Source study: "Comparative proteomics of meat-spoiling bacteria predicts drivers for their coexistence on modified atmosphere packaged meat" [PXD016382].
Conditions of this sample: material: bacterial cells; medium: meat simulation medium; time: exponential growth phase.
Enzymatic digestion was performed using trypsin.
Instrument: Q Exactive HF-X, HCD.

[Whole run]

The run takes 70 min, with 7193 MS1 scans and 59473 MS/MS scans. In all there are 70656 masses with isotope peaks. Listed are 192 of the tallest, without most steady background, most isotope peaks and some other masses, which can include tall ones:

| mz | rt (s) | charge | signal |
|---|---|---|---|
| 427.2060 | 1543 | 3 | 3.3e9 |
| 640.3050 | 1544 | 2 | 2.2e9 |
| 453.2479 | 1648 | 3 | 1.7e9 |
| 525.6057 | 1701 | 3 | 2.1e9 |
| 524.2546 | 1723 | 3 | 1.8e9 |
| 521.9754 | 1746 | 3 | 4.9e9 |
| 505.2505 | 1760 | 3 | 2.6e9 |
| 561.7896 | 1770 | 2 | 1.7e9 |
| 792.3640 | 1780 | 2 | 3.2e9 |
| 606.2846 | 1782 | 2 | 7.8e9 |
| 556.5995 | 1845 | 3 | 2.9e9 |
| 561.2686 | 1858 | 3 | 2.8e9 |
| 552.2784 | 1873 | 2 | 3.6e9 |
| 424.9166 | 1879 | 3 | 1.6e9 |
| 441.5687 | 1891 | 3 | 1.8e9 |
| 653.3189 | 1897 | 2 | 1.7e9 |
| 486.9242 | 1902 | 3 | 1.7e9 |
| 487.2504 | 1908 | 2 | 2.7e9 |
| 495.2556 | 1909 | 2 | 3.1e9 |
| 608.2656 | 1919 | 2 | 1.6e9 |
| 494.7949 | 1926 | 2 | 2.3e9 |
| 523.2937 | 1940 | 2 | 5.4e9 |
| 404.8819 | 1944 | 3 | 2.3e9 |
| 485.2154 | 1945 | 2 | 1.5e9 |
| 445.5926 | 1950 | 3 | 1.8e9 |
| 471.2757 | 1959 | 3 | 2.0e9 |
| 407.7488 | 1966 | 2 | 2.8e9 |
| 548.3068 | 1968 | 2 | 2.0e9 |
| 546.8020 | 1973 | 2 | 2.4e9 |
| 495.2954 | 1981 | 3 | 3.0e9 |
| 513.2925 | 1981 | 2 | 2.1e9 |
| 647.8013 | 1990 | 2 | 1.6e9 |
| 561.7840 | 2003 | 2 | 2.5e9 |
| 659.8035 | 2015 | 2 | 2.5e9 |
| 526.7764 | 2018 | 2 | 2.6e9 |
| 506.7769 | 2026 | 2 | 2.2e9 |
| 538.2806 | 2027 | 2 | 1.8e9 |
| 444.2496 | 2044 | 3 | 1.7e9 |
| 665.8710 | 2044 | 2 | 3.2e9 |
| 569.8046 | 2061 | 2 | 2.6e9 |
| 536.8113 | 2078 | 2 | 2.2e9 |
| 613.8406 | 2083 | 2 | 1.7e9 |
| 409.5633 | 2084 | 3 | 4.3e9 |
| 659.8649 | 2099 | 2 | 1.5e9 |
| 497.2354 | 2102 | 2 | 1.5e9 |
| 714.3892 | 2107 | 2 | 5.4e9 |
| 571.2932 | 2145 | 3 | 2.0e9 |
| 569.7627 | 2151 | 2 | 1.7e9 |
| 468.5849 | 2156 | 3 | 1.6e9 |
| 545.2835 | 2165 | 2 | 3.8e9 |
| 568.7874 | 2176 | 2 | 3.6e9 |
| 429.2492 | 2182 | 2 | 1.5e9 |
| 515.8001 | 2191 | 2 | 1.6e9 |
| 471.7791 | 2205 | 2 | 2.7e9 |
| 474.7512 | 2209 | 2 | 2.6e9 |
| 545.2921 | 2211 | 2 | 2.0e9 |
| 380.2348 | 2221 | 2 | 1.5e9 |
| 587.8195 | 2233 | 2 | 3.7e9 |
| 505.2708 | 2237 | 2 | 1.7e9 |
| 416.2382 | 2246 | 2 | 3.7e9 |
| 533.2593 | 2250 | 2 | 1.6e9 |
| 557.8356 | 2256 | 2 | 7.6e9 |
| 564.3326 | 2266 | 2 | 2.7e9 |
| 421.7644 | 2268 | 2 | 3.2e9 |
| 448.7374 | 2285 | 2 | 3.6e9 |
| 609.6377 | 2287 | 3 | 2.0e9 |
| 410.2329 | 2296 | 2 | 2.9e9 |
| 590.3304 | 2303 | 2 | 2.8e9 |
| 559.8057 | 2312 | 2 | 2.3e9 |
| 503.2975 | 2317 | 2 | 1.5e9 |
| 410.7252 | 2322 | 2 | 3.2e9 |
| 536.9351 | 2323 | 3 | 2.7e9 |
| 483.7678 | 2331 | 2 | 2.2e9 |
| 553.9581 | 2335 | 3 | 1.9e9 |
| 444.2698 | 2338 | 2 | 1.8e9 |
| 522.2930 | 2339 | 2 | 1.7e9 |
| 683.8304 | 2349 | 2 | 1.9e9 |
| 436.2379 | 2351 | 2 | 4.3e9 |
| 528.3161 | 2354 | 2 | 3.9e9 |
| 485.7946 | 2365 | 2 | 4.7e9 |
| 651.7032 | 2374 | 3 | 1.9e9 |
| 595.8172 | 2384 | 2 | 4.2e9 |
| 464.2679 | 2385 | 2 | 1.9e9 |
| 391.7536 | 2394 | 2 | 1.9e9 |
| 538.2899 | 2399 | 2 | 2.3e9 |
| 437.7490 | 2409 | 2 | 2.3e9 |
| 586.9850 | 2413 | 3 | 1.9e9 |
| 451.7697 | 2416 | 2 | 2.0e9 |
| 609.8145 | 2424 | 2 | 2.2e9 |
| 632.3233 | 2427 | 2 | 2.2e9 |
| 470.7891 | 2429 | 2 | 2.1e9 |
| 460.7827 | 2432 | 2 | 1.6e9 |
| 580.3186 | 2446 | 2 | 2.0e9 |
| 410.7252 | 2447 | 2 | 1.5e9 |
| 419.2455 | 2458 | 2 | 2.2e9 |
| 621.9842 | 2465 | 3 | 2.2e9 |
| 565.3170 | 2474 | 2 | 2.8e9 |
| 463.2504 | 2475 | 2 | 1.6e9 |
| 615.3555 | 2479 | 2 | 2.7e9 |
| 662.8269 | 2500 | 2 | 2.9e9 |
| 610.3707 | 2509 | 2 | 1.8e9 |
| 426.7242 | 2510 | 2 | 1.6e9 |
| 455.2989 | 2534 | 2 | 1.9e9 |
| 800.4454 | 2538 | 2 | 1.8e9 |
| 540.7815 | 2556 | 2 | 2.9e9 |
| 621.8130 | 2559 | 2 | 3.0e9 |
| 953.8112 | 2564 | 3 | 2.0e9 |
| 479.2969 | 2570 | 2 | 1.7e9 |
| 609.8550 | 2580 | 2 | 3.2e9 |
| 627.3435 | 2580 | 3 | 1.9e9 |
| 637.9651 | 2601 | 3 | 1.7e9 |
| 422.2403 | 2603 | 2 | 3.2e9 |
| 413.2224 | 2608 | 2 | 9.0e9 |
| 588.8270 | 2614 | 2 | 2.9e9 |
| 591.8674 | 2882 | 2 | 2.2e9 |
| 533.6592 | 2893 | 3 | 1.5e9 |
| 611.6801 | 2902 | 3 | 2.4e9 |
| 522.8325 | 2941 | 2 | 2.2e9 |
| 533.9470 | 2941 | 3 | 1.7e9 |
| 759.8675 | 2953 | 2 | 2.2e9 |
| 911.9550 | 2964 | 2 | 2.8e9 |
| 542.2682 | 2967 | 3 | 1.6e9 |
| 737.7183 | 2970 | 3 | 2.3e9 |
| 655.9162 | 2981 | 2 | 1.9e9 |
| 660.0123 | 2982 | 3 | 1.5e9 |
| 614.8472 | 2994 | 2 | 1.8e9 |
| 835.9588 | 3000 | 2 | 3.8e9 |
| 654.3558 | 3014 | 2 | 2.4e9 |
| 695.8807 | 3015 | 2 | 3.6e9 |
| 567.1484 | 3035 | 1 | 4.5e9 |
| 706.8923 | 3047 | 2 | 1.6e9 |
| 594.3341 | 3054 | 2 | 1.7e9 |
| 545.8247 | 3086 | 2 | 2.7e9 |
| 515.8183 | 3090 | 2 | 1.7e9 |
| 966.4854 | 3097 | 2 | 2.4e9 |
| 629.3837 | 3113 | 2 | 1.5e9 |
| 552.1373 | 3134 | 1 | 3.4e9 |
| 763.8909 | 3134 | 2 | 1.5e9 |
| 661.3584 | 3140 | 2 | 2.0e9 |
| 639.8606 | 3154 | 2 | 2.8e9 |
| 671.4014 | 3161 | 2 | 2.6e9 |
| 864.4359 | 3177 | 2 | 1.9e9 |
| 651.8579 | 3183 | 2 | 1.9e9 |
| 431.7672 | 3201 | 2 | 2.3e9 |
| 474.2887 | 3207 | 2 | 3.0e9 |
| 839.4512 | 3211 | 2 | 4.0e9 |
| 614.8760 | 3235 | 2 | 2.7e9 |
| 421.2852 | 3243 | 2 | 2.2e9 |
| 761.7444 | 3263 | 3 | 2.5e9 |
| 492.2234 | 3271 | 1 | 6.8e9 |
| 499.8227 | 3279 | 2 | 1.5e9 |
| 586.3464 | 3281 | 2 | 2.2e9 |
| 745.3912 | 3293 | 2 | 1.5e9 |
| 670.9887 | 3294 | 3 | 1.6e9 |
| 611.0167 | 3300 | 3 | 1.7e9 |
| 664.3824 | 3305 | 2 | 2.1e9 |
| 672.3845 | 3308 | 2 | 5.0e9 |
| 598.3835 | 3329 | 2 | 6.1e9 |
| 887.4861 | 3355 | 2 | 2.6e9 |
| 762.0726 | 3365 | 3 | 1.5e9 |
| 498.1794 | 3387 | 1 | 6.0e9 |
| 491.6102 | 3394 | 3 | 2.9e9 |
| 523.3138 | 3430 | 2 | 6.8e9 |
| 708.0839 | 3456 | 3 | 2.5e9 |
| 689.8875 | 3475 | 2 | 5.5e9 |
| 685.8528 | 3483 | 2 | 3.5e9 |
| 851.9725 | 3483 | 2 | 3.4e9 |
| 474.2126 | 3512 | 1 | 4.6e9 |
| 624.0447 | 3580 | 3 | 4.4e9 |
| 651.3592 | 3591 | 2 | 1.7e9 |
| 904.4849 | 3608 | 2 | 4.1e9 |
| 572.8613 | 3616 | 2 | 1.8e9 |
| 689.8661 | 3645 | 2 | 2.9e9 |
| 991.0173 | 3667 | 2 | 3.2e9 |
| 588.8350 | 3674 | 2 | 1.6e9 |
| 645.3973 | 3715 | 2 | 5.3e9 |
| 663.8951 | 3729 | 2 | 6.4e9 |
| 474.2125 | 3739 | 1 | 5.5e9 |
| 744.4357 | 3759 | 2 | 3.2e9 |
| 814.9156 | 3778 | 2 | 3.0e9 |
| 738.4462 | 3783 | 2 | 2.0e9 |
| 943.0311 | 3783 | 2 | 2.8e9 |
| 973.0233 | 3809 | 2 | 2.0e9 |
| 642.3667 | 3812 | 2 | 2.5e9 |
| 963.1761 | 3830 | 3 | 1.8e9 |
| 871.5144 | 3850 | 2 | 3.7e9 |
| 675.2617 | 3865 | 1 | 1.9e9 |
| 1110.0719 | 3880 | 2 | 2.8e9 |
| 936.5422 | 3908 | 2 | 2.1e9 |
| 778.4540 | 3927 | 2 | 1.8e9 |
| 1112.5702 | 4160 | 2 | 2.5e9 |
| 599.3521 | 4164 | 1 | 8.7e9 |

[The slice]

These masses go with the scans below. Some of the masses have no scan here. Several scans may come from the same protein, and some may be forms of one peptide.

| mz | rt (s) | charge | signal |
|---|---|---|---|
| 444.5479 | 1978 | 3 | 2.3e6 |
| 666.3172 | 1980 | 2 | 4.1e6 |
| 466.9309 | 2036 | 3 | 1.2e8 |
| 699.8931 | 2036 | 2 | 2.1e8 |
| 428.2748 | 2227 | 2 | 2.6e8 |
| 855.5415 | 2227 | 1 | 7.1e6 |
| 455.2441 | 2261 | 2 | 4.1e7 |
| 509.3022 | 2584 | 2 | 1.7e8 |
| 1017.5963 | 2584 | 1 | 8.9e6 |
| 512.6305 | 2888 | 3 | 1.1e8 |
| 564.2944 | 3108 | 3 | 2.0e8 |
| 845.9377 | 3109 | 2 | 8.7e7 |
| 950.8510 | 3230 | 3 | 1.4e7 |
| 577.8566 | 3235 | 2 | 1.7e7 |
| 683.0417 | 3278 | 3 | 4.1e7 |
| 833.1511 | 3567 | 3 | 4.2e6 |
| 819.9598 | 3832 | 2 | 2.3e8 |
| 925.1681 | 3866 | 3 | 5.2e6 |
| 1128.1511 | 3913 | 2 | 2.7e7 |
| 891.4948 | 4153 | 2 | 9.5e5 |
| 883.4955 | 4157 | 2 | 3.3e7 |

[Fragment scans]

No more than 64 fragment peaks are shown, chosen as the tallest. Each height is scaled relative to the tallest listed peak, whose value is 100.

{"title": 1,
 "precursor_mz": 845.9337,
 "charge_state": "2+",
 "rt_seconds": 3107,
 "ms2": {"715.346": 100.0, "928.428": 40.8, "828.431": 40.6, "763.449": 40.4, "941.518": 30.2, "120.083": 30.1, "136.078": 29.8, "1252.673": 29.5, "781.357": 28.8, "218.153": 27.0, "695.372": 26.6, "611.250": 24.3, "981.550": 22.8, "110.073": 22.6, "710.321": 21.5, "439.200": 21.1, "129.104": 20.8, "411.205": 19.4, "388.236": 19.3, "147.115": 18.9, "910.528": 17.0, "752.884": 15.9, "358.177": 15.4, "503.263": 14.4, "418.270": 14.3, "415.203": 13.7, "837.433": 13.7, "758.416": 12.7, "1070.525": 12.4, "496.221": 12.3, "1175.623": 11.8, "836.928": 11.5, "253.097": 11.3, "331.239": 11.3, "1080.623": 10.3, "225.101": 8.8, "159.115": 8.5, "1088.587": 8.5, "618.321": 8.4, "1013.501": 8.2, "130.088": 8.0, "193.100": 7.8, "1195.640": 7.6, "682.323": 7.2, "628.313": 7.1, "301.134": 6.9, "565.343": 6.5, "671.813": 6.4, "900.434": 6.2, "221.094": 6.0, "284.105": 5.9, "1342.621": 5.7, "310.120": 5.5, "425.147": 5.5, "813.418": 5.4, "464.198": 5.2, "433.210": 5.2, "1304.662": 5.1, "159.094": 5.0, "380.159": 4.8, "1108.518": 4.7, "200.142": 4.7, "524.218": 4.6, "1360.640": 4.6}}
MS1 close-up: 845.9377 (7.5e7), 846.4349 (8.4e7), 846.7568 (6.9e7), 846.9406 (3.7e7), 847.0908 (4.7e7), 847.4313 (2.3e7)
Match: SVDHGDVAFPTFSLAK (99%)
What each peak is: 110.07: H immonium, 120.08: F immonium, 129.10: y1-H2O, 130.09: y1-NH3, 147.12: y1, 159.12: a2, 200.14: y2-H2O, 218.15: y2, 225.10: internal-DH-CO, 253.10: internal-DH, 310.12: internal-DHG, 331.24: y3, 411.21: a4, 418.27: y4, 425.15: internal-DHGD, 439.20: b4, 496.22: b5, 565.34: y5, 611.25: b6, 618.32: y12-NH3++, 671.81: b13-H2O++, 682.32: a7, 695.37: y13++, 710.32: b7, 752.88: y14++, 763.45: y7, 781.36: b8, 836.93: p-H2O++, 837.43: p-H2O++ 13C, 900.43: a9, 928.43: b9, 981.55: y9, 1080.62: y10, 1108.52: b11-H2O, 1195.64: y11, 1252.67: y12, 1342.62: b13-H2O, 1360.64: b13
Apparently also in the isolation window: GALKEEANAEGYESFIIPDDVGGR (3+), giving 388.24: y4, 503.26: y5, 715.35: y7, 813.42: b8, 828.43: y8, 941.52: y9, 1013.50: b10, 1070.53: b11, 1088.59: y10, 1175.62: y11, 1304.66: y12

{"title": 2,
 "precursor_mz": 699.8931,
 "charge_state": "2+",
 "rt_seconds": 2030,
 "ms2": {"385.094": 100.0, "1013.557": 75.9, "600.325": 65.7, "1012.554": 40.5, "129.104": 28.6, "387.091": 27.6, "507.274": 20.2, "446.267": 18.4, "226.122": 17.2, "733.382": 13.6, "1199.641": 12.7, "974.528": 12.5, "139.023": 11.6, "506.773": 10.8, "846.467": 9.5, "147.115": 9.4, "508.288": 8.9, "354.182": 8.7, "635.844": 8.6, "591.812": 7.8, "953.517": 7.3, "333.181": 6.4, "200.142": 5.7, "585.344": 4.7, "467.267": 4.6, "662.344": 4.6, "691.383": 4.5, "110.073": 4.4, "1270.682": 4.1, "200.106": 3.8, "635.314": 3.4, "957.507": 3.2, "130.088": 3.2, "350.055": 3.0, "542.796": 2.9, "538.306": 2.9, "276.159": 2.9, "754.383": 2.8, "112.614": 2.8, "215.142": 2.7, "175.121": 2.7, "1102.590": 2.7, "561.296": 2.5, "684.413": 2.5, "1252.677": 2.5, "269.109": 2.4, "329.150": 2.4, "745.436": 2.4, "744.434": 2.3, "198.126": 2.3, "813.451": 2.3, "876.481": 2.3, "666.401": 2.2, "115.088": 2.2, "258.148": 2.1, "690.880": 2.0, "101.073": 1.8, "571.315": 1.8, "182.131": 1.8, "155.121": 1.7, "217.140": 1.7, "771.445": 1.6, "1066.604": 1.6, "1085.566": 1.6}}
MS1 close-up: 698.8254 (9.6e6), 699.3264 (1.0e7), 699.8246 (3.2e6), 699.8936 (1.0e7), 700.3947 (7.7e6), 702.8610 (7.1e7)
Match: KAPQQIATDLGEK (99%)
What each peak is: 101.07: Q immonium, 129.10: y1-H2O, 130.09: y1-NH3, 147.12: y1, 182.13: b2-H2O, 200.14: b2, 258.15: y2-H2O, 276.16: y2, 333.18: y3, 354.18: internal-PQQ, 446.27: y4, 467.27: internal-PQQI, 538.31: internal-PQQIA, 542.80: y10-H2O++, 561.30: y5, 591.81: y11-NH3++, 600.33: y11++, 635.84: y12++, 662.34: y6, 666.40: b6, 691.38: p-NH3++, 733.38: y7, 846.47: y8, 953.52: b9, 957.51: y9-NH3, 974.53: y9, 1066.60: b10, 1085.57: y10-NH3, 1102.59: y10, 1199.64: y11, 1252.68: b12, 1270.68: y12

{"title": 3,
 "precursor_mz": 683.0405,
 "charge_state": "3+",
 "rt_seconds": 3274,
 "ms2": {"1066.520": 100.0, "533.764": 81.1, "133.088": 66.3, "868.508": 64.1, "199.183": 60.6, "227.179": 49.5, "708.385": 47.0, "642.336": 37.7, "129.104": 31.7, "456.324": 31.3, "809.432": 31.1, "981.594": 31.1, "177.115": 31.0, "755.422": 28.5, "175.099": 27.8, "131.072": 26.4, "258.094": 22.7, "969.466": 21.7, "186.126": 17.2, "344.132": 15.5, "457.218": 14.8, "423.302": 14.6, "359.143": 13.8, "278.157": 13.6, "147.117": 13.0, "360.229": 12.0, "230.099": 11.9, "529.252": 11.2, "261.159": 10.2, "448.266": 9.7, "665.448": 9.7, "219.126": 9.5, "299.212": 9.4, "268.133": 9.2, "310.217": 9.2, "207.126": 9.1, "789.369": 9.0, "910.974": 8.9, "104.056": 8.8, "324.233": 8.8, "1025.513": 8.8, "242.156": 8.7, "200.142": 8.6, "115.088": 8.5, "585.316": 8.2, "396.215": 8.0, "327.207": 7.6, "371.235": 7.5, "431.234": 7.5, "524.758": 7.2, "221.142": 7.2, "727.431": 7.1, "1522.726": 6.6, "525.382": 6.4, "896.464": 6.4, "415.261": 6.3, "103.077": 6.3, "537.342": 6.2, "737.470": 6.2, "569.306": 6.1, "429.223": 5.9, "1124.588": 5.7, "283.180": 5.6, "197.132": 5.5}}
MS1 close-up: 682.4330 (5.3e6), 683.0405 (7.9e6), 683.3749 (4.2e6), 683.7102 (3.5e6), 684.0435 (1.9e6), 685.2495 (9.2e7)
Match: LLIGKPDMIPC(cam)TPYGIMK (99%)
What each peak is: 104.06: M immonium, 129.10: y1-H2O, 147.12: y1, 186.13: internal-GK, 199.18: a2, 227.18: b2, 230.10: internal-PC(cam)-CO, 258.09: internal-PC(cam), 278.16: y2, 283.18: internal-GKP, 299.21: internal-IGK, 344.13: internal-PDM, 359.14: internal-PC(cam)T, 360.23: b7-H2O++, 396.22: y7-H2O++, 431.23: y4-NH3, 448.27: y4, 457.22: internal-PDMI, 524.76: y9-H2O++, 525.38: b5, 533.76: y9++, 708.39: y6, 737.47: b7, 809.43: y7, 868.51: b8, 910.97: y16++, 969.47: y8, 981.59: b9, 1066.52: y9, 1522.73: y13

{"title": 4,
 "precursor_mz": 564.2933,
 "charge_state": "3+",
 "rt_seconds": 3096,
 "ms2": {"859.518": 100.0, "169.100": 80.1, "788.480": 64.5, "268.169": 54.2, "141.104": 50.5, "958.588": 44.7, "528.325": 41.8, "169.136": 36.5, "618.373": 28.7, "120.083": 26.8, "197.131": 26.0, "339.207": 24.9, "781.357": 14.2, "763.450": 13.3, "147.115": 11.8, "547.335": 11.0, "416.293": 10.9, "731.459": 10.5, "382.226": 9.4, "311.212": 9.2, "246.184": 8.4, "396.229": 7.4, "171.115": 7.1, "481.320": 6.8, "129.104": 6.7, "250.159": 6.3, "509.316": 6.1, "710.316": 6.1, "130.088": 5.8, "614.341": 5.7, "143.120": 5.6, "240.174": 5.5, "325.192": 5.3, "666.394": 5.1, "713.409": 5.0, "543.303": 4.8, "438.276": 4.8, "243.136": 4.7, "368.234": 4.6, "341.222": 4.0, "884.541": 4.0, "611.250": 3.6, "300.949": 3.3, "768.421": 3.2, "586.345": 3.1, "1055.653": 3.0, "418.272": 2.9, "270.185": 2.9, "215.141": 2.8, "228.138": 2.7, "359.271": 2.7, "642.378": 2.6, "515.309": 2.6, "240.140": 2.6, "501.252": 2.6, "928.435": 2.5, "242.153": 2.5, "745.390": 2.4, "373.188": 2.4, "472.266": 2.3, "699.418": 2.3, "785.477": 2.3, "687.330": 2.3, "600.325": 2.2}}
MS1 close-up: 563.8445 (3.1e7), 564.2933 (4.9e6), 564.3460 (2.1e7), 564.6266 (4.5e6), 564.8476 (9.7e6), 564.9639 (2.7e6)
The same neutral mass as scan 1, in a different charge state and at about the same time. The peaks in common include scan 1's b6, b7, b8, b9, y1, y4 and y7.
Match: SVDHGDVAFPTFSLAK (90%)
What each peak is: 120.08: F immonium, 129.10: y1-H2O, 130.09: y1-NH3, 147.12: y1, 169.10: b2-H2O, 382.23: y7++, 418.27: y4, 547.34: y5-H2O, 611.25: b6, 666.39: y6, 710.32: b7, 763.45: y7, 781.36: b8, 928.44: b9

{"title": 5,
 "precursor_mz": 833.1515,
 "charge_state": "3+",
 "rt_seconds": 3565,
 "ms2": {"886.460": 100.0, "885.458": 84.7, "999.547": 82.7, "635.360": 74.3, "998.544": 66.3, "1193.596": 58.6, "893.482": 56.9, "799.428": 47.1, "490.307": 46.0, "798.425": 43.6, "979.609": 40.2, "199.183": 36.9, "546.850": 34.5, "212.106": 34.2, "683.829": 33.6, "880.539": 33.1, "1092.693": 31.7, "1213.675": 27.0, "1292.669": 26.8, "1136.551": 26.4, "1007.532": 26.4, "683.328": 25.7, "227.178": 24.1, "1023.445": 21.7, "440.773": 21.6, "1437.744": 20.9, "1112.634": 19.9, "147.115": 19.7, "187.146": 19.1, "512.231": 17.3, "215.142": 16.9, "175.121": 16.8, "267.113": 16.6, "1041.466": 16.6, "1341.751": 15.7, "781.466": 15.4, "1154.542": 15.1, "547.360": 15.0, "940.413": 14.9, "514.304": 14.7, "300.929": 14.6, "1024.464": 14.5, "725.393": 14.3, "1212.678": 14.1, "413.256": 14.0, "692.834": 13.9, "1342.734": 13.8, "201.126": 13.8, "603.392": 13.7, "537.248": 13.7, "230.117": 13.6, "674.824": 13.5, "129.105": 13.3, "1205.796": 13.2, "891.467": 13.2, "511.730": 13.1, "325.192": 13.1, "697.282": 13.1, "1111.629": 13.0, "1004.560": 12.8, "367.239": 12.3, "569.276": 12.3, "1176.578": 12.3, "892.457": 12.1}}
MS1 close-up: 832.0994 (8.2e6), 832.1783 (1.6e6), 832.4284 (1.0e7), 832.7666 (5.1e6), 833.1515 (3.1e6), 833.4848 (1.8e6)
Match: NKGITPGLVVLLVGENPASQTYVK (99%)
What each peak is: 129.11: y1-H2O, 147.12: y1, 367.24: internal-PGLV, 413.26: b4, 440.77: b9++, 490.31: b10++, 514.30: b5, 546.85: b11++, 603.39: b12++, 725.39: y6, 781.47: b8, 880.54: b9, 893.48: y8, 979.61: b10, 1007.53: y9, 1092.69: b11, 1176.58: y11-NH3, 1193.60: y11, 1292.67: y12
Apparently also in the isolation window: EHQAAC(cam)IETIQTLISYPSYLR (3+), giving 175.12: y1, 267.11: b2, 537.25: b5, 635.36: y5, 697.28: b6, 798.43: y6, 885.46: y7, 998.54: y8, 1111.63: y9, 1212.68: y10

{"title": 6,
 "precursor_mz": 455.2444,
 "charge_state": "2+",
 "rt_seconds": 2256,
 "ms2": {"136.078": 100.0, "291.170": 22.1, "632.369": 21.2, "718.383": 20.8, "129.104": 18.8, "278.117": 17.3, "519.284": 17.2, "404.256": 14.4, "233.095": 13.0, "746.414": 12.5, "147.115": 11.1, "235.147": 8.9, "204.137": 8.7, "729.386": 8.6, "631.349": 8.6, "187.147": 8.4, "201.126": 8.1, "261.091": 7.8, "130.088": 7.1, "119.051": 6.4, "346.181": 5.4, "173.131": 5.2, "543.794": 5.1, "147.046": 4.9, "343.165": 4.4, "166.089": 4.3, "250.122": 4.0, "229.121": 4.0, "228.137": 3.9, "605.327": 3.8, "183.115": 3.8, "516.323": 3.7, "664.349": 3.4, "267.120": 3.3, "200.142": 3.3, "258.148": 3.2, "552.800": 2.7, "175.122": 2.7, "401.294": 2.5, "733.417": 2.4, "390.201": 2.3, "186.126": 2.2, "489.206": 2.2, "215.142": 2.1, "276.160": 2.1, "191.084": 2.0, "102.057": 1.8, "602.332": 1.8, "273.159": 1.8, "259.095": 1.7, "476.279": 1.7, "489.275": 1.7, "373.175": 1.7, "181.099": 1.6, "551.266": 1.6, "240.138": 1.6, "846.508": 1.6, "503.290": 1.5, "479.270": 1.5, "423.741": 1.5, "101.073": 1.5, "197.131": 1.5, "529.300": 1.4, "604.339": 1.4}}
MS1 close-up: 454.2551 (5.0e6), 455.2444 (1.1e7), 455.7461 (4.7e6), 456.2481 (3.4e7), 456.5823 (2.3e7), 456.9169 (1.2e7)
Match: YNIDISGK (99%)
What each peak is: 129.10: y1-H2O, 130.09: y1-NH3, 136.08: Y immonium, 147.12: y1, 173.13: internal-IS-CO, 183.12: internal-IS-H2O, 186.13: y2-H2O, 200.14: internal-NI-CO, 201.13: internal-IS, 204.14: y2, 228.14: internal-NI, 229.12: internal-ID, 240.14: internal-ISG-H2O, 250.12: a2, 258.15: internal-ISG, 261.09: b2-NH3, 273.16: y3-H2O, 278.12: b2, 291.17: y3, 343.17: internal-NID, 373.18: internal-DISG, 404.26: y4, 489.21: b4-NH3, 519.28: y5, 632.37: y6, 729.39: y7-NH3, 746.41: y7

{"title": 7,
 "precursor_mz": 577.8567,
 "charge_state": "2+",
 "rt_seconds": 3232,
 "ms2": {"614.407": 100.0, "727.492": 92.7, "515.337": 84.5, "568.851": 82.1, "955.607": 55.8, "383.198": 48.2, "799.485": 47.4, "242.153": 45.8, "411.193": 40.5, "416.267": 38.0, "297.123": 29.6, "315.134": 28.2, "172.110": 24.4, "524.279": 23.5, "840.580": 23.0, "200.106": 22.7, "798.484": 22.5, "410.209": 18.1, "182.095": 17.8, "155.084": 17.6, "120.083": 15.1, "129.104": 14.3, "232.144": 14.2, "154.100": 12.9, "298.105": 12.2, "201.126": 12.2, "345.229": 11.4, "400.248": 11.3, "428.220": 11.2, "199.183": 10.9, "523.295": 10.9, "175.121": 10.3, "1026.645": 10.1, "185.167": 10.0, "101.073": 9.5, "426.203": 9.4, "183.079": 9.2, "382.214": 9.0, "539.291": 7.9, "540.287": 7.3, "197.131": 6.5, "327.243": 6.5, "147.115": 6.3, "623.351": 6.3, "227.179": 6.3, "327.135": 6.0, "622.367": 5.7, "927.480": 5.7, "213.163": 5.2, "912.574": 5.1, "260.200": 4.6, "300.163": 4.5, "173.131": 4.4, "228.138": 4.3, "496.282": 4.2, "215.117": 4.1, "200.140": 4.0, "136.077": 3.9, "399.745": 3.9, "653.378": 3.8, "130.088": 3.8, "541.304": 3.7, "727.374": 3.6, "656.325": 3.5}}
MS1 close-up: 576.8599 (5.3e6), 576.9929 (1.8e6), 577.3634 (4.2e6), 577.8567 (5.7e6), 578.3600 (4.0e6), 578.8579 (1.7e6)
Match: QADILVVAIGR (99%)
What each peak is: 101.07: a1, 172.11: a2, 175.12: y1, 182.10: b2-H2O, 183.08: b2-NH3, 185.17: internal-LV-CO, 199.18: internal-IL-CO, 200.11: b2, 213.16: internal-LV, 215.12: y2-NH3, 227.18: internal-IL, 232.14: y2, 242.15: internal-AIG, 297.12: b3-H2O, 298.11: b3-NH3, 315.13: b3, 345.23: y3, 410.21: b4-H2O, 411.19: b4-NH3, 416.27: y4, 428.22: b4, 515.34: y5, 523.30: b5-H2O, 524.28: b5-NH3, 541.30: b5, 568.85: p-H2O++, 614.41: y6, 622.37: b6-H2O, 623.35: b6-NH3, 727.49: y7, 840.58: y8, 955.61: y9, 1026.65: y10

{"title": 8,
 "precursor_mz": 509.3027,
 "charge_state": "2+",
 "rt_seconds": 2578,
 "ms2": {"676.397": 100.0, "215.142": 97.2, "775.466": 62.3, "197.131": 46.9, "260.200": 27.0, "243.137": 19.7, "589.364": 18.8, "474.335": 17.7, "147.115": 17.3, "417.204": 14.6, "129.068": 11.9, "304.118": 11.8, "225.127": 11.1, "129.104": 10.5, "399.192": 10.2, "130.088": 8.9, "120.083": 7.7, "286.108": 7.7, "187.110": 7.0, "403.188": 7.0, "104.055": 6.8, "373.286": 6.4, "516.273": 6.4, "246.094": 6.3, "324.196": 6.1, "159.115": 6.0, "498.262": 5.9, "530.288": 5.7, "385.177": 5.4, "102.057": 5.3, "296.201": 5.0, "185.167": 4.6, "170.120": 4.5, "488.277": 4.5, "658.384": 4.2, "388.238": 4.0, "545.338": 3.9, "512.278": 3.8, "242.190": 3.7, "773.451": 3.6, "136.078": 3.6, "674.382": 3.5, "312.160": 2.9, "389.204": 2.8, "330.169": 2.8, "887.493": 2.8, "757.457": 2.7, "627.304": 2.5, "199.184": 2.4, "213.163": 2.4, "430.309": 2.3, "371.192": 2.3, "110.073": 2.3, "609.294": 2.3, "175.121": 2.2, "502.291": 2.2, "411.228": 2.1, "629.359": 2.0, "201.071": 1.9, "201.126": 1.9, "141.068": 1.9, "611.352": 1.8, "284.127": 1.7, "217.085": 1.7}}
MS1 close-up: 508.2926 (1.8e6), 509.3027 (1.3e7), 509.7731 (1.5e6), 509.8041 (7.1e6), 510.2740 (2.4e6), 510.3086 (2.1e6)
Match: EIVSDTILK (99%)
What each peak is: 102.06: a1, 129.10: y1-H2O, 130.09: y1-NH3, 147.12: y1, 159.12: internal-VS-CO, 185.17: internal-IV-CO, 187.11: internal-VS, 213.16: internal-IV, 215.14: a2, 217.09: internal-DT, 225.13: b2-H2O, 242.19: y2-H2O, 243.14: b2, 260.20: y2, 286.11: internal-SDT-H2O, 304.12: internal-SDT, 312.16: internal-DTI-H2O, 324.20: b3-H2O, 330.17: internal-DTI, 373.29: y3, 388.24: y7++, 403.19: internal-VSDT, 411.23: b4-H2O, 417.20: internal-SDTI, 474.34: y4, 589.36: y5, 627.30: b6-H2O, 658.38: y6-H2O, 676.40: y6, 757.46: y7-H2O, 775.47: y7

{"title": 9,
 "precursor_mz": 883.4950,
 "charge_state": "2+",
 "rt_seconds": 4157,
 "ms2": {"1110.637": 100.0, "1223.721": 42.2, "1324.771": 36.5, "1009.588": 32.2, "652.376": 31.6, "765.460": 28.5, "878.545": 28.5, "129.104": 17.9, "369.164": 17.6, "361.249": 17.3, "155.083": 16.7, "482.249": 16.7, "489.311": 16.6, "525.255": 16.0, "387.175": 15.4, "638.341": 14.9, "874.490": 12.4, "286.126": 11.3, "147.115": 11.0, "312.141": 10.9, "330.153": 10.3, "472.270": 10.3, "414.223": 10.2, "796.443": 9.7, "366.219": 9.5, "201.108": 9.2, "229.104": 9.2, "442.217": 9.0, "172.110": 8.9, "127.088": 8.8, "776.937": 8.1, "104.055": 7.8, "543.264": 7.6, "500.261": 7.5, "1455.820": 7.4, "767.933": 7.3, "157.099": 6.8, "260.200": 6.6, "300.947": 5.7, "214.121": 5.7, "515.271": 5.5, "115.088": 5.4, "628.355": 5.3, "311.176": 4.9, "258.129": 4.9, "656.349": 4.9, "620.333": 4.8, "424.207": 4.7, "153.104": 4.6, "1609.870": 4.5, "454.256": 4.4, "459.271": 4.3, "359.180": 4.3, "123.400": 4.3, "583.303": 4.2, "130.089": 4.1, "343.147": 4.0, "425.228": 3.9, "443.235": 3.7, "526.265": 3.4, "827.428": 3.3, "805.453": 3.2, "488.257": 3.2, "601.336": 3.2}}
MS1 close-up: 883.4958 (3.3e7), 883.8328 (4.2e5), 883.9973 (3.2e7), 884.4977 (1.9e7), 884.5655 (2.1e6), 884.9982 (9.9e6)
Match: GVGPMTITMLLYQTIK (99%)
What each peak is: 104.06: M immonium, 127.09: internal-GP-CO, 129.10: a2, 130.09: y1-NH3, 147.12: y1, 155.08: internal-GP, 157.10: b2, 201.11: internal-PM-CO, 214.12: b3, 229.10: internal-PM, 260.20: y2, 286.13: internal-GPM, 311.18: b4, 312.14: internal-PMT-H2O, 330.15: internal-PMT, 361.25: y3, 387.18: internal-GPMT, 414.22: a5, 424.21: b5-H2O, 442.22: b5, 443.24: internal-PMTI, 459.27: internal-ITML, 489.31: y4, 515.27: a6, 525.26: b6-H2O, 543.26: b6, 628.36: a7, 638.34: b7-H2O, 652.38: y5, 656.35: b7, 765.46: y6, 767.93: y13-H2O++, 776.94: y13++, 796.44: y14-H2O++, 805.45: y14++, 874.49: p-H2O++, 878.55: y7, 1009.59: y8, 1110.64: y9, 1223.72: y10, 1324.77: y11, 1455.82: y12

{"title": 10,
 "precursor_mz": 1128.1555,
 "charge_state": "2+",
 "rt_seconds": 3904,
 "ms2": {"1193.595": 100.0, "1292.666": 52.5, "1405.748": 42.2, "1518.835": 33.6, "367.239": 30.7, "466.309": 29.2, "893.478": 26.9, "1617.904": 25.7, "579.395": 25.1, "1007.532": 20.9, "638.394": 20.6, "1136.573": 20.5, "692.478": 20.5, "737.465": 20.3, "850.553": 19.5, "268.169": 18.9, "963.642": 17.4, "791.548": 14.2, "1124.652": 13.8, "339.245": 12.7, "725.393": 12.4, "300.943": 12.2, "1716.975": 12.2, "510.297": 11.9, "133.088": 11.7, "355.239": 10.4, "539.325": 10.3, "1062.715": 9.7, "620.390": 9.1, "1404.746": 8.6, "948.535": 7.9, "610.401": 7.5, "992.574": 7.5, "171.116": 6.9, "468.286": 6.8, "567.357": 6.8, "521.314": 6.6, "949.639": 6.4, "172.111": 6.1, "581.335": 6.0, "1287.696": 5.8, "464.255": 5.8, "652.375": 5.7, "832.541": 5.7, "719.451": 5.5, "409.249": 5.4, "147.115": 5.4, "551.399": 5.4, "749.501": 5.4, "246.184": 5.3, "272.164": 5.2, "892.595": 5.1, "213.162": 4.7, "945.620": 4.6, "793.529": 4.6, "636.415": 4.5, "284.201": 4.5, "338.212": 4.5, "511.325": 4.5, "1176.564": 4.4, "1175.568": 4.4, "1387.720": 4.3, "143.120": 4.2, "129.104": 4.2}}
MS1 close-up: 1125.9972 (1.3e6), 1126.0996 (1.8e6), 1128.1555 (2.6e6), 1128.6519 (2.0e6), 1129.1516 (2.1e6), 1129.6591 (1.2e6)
Relative to scan 5, this peptide measures about 242.14 Da lighter. The peaks in common include scan 5's y1, y6, y8, y9, y11 and y12. Moved by the same mass: that scan's b4 to 171.12 (b2 here), b5 to 272.16 (b3 here), b8 to 539.33 (b6 here), b9 to 638.39 (b7 here), b10 to 737.47 (b8 here).
Match: GITPGLVVLLVGENPASQTYVK (99%)
What each peak is: 129.10: y1-H2O, 143.12: a2, 147.12: y1, 171.12: b2, 213.16: internal-LV, 246.18: y2, 268.17: internal-PGL, 272.16: b3, 367.24: internal-PGLV, 409.25: y3, 466.31: internal-PGLVV, 510.30: y4, 521.31: b6-H2O, 539.33: b6, 579.40: internal-PGLVVL, 610.40: a7, 620.39: b7-H2O, 638.39: b7, 719.45: b8-H2O, 725.39: y6, 737.47: b8, 832.54: b9-H2O, 850.55: b9, 893.48: y8, 945.62: b10-H2O, 963.64: b10, 992.57: y19++, 1007.53: y9, 1062.72: b11, 1136.57: y10, 1176.56: y11-NH3, 1193.60: y11, 1292.67: y12, 1405.75: y13, 1518.84: y14, 1617.90: y15, 1716.98: y16

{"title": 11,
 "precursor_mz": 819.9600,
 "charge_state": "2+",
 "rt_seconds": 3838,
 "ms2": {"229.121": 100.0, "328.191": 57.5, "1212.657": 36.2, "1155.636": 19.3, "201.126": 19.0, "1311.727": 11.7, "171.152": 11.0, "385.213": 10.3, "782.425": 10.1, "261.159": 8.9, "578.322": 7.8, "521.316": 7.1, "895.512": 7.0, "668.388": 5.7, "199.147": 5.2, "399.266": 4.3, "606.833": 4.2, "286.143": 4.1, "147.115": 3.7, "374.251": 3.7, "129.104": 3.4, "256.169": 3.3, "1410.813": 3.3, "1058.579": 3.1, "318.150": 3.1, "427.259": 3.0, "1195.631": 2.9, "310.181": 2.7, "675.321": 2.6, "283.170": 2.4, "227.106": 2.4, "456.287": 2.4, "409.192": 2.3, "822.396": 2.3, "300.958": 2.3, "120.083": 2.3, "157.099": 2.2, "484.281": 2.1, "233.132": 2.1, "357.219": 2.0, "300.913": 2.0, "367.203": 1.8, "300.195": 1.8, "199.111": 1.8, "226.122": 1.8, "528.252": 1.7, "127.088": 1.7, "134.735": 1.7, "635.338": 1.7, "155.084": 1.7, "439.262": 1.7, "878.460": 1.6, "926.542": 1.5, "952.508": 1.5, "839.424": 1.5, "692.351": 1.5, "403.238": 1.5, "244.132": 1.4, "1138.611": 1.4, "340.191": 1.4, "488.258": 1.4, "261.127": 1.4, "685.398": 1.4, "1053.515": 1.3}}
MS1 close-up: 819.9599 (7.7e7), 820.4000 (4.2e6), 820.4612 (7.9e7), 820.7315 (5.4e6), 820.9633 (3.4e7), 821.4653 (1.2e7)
Match: IDVVGPYLNFFLNK (85%) / VEVVGPYLNFFLNK (5%)
What each peak is for the leading candidate: 120.08: F immonium, 127.09: internal-GP-CO, 129.10: y1-H2O, 147.12: y1, 155.08: internal-GP, 157.10: internal-VG, 171.15: internal-VV-CO, 199.15: internal-VV, 201.13: a2, 229.12: b2, 233.13: internal-PY-CO, 244.13: y2-NH3, 256.17: internal-VVG, 261.13: internal-PY, 261.16: y2, 300.20: a3, 310.18: b3-H2O, 318.15: internal-GPY, 328.19: b3, 357.22: y3-NH3, 399.27: a4, 409.19: internal-NFF, 427.26: b4, 456.29: a5, 484.28: b5, 488.26: internal-PYLN, 521.32: y4, 578.32: y9++, 606.83: y10++, 668.39: y5, 782.43: y6, 895.51: y7, 1058.58: y8, 1138.61: y9-NH3, 1155.64: y9, 1195.63: y10-NH3, 1212.66: y10, 1311.73: y11

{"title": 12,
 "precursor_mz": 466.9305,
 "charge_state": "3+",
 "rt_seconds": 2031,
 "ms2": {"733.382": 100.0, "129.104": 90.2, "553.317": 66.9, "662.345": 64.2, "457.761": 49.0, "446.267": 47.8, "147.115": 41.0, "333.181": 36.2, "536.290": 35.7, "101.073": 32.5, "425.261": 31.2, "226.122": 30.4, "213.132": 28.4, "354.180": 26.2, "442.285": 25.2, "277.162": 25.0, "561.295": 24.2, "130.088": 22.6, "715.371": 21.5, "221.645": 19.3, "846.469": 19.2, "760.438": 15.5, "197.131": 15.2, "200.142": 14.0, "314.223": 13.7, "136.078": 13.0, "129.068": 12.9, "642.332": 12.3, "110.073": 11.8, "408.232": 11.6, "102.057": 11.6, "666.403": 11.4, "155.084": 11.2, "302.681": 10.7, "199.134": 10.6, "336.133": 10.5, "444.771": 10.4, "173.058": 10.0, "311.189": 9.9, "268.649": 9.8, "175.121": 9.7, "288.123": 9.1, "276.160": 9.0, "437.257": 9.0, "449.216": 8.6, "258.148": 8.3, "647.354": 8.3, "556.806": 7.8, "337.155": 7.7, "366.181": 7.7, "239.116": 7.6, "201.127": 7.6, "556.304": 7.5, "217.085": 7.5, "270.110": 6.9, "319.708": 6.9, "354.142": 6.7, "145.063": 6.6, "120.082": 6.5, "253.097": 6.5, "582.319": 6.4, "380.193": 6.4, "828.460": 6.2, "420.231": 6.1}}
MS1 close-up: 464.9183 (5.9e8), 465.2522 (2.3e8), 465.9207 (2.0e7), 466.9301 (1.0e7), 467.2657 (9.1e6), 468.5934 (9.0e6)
The same neutral mass as scan 2, in a different charge state and at about the same time. The peaks in common include that scan's y1, y2, y3, y4, y5, y6, y7 and y8.
Match: KAPQQIATDLGEK (99%)
What each peak is: 101.07: Q immonium, 102.06: E immonium, 129.10: y1-H2O, 130.09: y1-NH3, 147.12: y1, 200.14: b2, 213.13: b4++, 217.09: internal-TD, 226.12: internal-PQ, 258.15: y2-H2O, 268.65: b5-NH3++, 270.11: internal-ATD-H2O, 276.16: y2, 277.16: b5++, 288.12: internal-ATD, 333.18: y3, 354.18: internal-PQQ, 408.23: b4-NH3, 425.26: b4, 446.27: y4, 536.29: b5-NH3, 553.32: b5, 561.30: y5, 662.35: y6, 666.40: b6, 715.37: y7-H2O, 733.38: y7, 828.46: y8-H2O, 846.47: y8

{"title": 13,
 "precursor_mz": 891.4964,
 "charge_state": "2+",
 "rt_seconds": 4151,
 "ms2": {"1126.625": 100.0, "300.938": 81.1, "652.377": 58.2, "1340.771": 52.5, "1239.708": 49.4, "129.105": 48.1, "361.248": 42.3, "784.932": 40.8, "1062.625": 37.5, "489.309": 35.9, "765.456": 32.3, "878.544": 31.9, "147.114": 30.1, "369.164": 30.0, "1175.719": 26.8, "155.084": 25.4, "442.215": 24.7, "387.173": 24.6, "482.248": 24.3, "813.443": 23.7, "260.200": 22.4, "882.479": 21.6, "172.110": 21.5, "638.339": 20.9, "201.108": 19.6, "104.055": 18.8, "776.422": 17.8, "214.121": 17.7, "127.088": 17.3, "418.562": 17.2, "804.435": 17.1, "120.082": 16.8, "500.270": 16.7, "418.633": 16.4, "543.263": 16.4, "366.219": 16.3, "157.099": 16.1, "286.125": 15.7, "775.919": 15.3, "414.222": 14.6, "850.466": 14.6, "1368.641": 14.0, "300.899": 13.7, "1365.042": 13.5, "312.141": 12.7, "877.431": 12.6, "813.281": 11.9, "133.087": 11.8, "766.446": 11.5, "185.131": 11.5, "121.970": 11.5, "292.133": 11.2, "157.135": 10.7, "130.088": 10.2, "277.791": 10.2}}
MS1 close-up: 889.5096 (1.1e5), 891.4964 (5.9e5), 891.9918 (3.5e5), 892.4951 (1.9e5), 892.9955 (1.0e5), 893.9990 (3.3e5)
Compared with scan 9, the neutral mass is about 16.00 Da heavier. Recurring here: that scan's b6, y1, y2, y3, y4, y5, y6 and y7. Moved by the same mass, divided by the ion's charge: scan 9's y9 to 1126.63, y10 to 1239.71, y11 to 1340.77, y13++ to 784.93, y14++ to 813.44.
Match: GVGPMTITM(ox)LLYQTIK (99%)
What each peak is: 104.06: M immonium, 127.09: internal-GP-CO, 129.11: a2, 130.09: y1-NH3, 147.11: y1, 155.08: internal-GP, 157.10: b2, 214.12: b3, 260.20: y2, 286.13: internal-GPM, 292.13: internal-YQ, 361.25: y3, 387.17: internal-GPMT, 414.22: a5, 442.22: b5, 489.31: y4, 543.26: b6, 638.34: b7-H2O, 652.38: y5, 765.46: y6, 775.92: y13-H2O++, 776.42: y13-NH3++, 784.93: y13++, 804.44: y14-H2O++, 813.44: y14++, 878.54: y7, 882.48: p-H2O++, 1062.63: y9-CH4SO, 1126.63: y9, 1175.72: y10-CH4SO, 1239.71: y10, 1340.77: y11

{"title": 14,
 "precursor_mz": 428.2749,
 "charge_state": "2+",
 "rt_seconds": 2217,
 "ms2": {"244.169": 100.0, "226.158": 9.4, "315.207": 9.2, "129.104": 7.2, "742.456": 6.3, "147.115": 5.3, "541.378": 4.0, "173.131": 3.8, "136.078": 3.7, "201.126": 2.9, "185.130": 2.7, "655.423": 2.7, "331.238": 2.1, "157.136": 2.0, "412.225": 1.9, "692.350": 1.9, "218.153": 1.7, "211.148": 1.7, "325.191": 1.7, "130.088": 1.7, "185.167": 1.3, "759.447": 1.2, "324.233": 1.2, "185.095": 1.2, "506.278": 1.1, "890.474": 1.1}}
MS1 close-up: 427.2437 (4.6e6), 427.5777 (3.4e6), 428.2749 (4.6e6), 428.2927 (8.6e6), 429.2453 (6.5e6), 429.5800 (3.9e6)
Match: ISNPIIAK (99%)
What each peak is: 129.10: y1-H2O, 130.09: y1-NH3, 147.12: y1, 173.13: a2, 201.13: b2, 218.15: y2, 331.24: y3, 412.23: b4, 541.38: y5, 655.42: y6, 742.46: y7

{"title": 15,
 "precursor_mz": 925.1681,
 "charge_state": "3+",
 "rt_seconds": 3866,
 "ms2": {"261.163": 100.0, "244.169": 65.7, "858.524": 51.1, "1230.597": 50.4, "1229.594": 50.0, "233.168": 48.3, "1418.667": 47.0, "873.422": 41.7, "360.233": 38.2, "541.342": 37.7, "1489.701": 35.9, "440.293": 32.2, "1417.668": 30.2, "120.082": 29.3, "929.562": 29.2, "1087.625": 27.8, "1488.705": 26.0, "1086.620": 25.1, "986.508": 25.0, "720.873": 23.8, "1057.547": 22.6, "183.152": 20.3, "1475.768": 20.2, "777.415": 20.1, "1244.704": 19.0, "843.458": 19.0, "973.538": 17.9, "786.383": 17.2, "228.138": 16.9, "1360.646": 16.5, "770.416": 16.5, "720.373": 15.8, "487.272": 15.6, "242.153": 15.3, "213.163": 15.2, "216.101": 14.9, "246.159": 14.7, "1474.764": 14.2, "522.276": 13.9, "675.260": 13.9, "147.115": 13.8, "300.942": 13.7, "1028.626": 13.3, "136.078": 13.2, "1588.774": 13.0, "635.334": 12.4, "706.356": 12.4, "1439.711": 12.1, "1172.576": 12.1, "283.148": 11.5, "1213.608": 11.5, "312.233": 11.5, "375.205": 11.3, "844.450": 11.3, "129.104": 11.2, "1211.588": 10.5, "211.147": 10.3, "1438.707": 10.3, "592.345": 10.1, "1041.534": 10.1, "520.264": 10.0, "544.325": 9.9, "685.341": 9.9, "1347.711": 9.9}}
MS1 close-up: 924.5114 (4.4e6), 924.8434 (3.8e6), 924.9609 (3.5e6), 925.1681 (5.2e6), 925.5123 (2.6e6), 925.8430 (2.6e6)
Match: DENGKLIGDVATSEVSEVAGFLTPVPK selected as M+1 (90%)
What each peak is: 120.08: F immonium, 129.10: y1-H2O, 147.12: y1, 228.14: internal-VAG, 244.17: y2, 375.21: internal-VAGF, 440.29: y4, 541.34: y5, 706.36: b14-H2O++, 770.42: b7, 858.52: y8, 929.56: y9, 1028.63: y10, 1041.53: b10, 1244.70: y12

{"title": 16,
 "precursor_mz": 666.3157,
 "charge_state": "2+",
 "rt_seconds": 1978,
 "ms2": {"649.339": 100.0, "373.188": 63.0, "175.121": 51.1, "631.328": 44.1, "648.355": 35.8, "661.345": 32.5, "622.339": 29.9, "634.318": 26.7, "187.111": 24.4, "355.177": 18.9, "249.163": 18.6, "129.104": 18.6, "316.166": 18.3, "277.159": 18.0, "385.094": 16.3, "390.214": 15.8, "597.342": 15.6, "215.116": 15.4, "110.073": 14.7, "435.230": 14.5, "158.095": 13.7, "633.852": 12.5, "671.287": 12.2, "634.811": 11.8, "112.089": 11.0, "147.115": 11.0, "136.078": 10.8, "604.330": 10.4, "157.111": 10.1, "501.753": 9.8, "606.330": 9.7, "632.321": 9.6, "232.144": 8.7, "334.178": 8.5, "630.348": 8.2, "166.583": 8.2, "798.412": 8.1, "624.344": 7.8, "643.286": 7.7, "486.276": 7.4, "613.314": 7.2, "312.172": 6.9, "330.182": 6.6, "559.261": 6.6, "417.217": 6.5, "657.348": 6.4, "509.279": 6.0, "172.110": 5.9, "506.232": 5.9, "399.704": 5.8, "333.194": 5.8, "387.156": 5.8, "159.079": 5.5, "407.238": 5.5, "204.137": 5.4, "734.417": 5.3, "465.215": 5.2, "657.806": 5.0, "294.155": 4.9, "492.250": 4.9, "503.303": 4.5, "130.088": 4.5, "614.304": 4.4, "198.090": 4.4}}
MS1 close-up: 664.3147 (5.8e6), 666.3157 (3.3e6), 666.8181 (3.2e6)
Match: DVDGFHPVNM(ox)GK (99%)
What each peak is: 110.07: H immonium, 129.10: y1-H2O, 130.09: y1-NH3, 147.12: y1, 187.11: a2, 204.14: y2, 387.16: b4, 399.70: y7++, 465.22: y4, 501.75: y9++, 559.26: y10++, 597.34: y6-CH4SO, 634.32: p-CH4SO++, 657.81: p-NH3++, 661.35: y6, 671.29: b6, 798.41: y7

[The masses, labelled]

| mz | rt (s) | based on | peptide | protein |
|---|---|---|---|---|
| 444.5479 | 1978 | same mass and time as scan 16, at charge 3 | DVDGFHPVNM(ox)GK | folD |
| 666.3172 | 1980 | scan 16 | DVDGFHPVNM(ox)GK | folD |
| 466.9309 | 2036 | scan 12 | KAPQQIATDLGEK | argS |
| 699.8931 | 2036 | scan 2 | KAPQQIATDLGEK | argS |
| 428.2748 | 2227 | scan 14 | ISNPIIAK | argS |
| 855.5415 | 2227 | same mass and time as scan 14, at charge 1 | ISNPIIAK | argS |
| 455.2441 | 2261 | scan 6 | YNIDISGK | a variant or close relative of folD |
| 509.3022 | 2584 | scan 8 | EIVSDTILK | argS |
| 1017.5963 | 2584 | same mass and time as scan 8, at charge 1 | EIVSDTILK | argS |
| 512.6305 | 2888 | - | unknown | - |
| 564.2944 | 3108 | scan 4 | SVDHGDVAFPTFSLAK | argS |
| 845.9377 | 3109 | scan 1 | SVDHGDVAFPTFSLAK | argS |
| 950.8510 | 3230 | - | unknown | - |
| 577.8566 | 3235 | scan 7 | QADILVVAIGR | folD |
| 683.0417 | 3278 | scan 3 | LLIGKPDMIPC(cam)TPYGIMK | folD |
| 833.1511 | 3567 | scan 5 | NKGITPGLVVLLVGENPASQTYVK | folD |
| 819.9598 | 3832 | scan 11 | IDVVGPYLNFFLNK | - |
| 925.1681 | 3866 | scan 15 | DENGKLIGDVATSEVSEVAGFLTPVPK selected as M+1 | folD |
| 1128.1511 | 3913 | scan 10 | GITPGLVVLLVGENPASQTYVK | folD |
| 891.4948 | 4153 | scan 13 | GVGPMTITM(ox)LLYQTIK | folD |
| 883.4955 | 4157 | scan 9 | GVGPMTITMLLYQTIK | folD |

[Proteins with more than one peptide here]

- Scans 1, 2, 4, 8, 12 and 14: 4 peptides of Arginine--tRNA ligase (argS, A0AAW8RDA5). These scans cover residues 33-48, 52-72 and 87-95 of its 563 residues.
- Scans 3, 5, 6, 7, 9, 10, 13, 15 and 16: 8 peptides of Bifunctional protein FolD (folD, A0A2R8A1L9) or of its close relatives.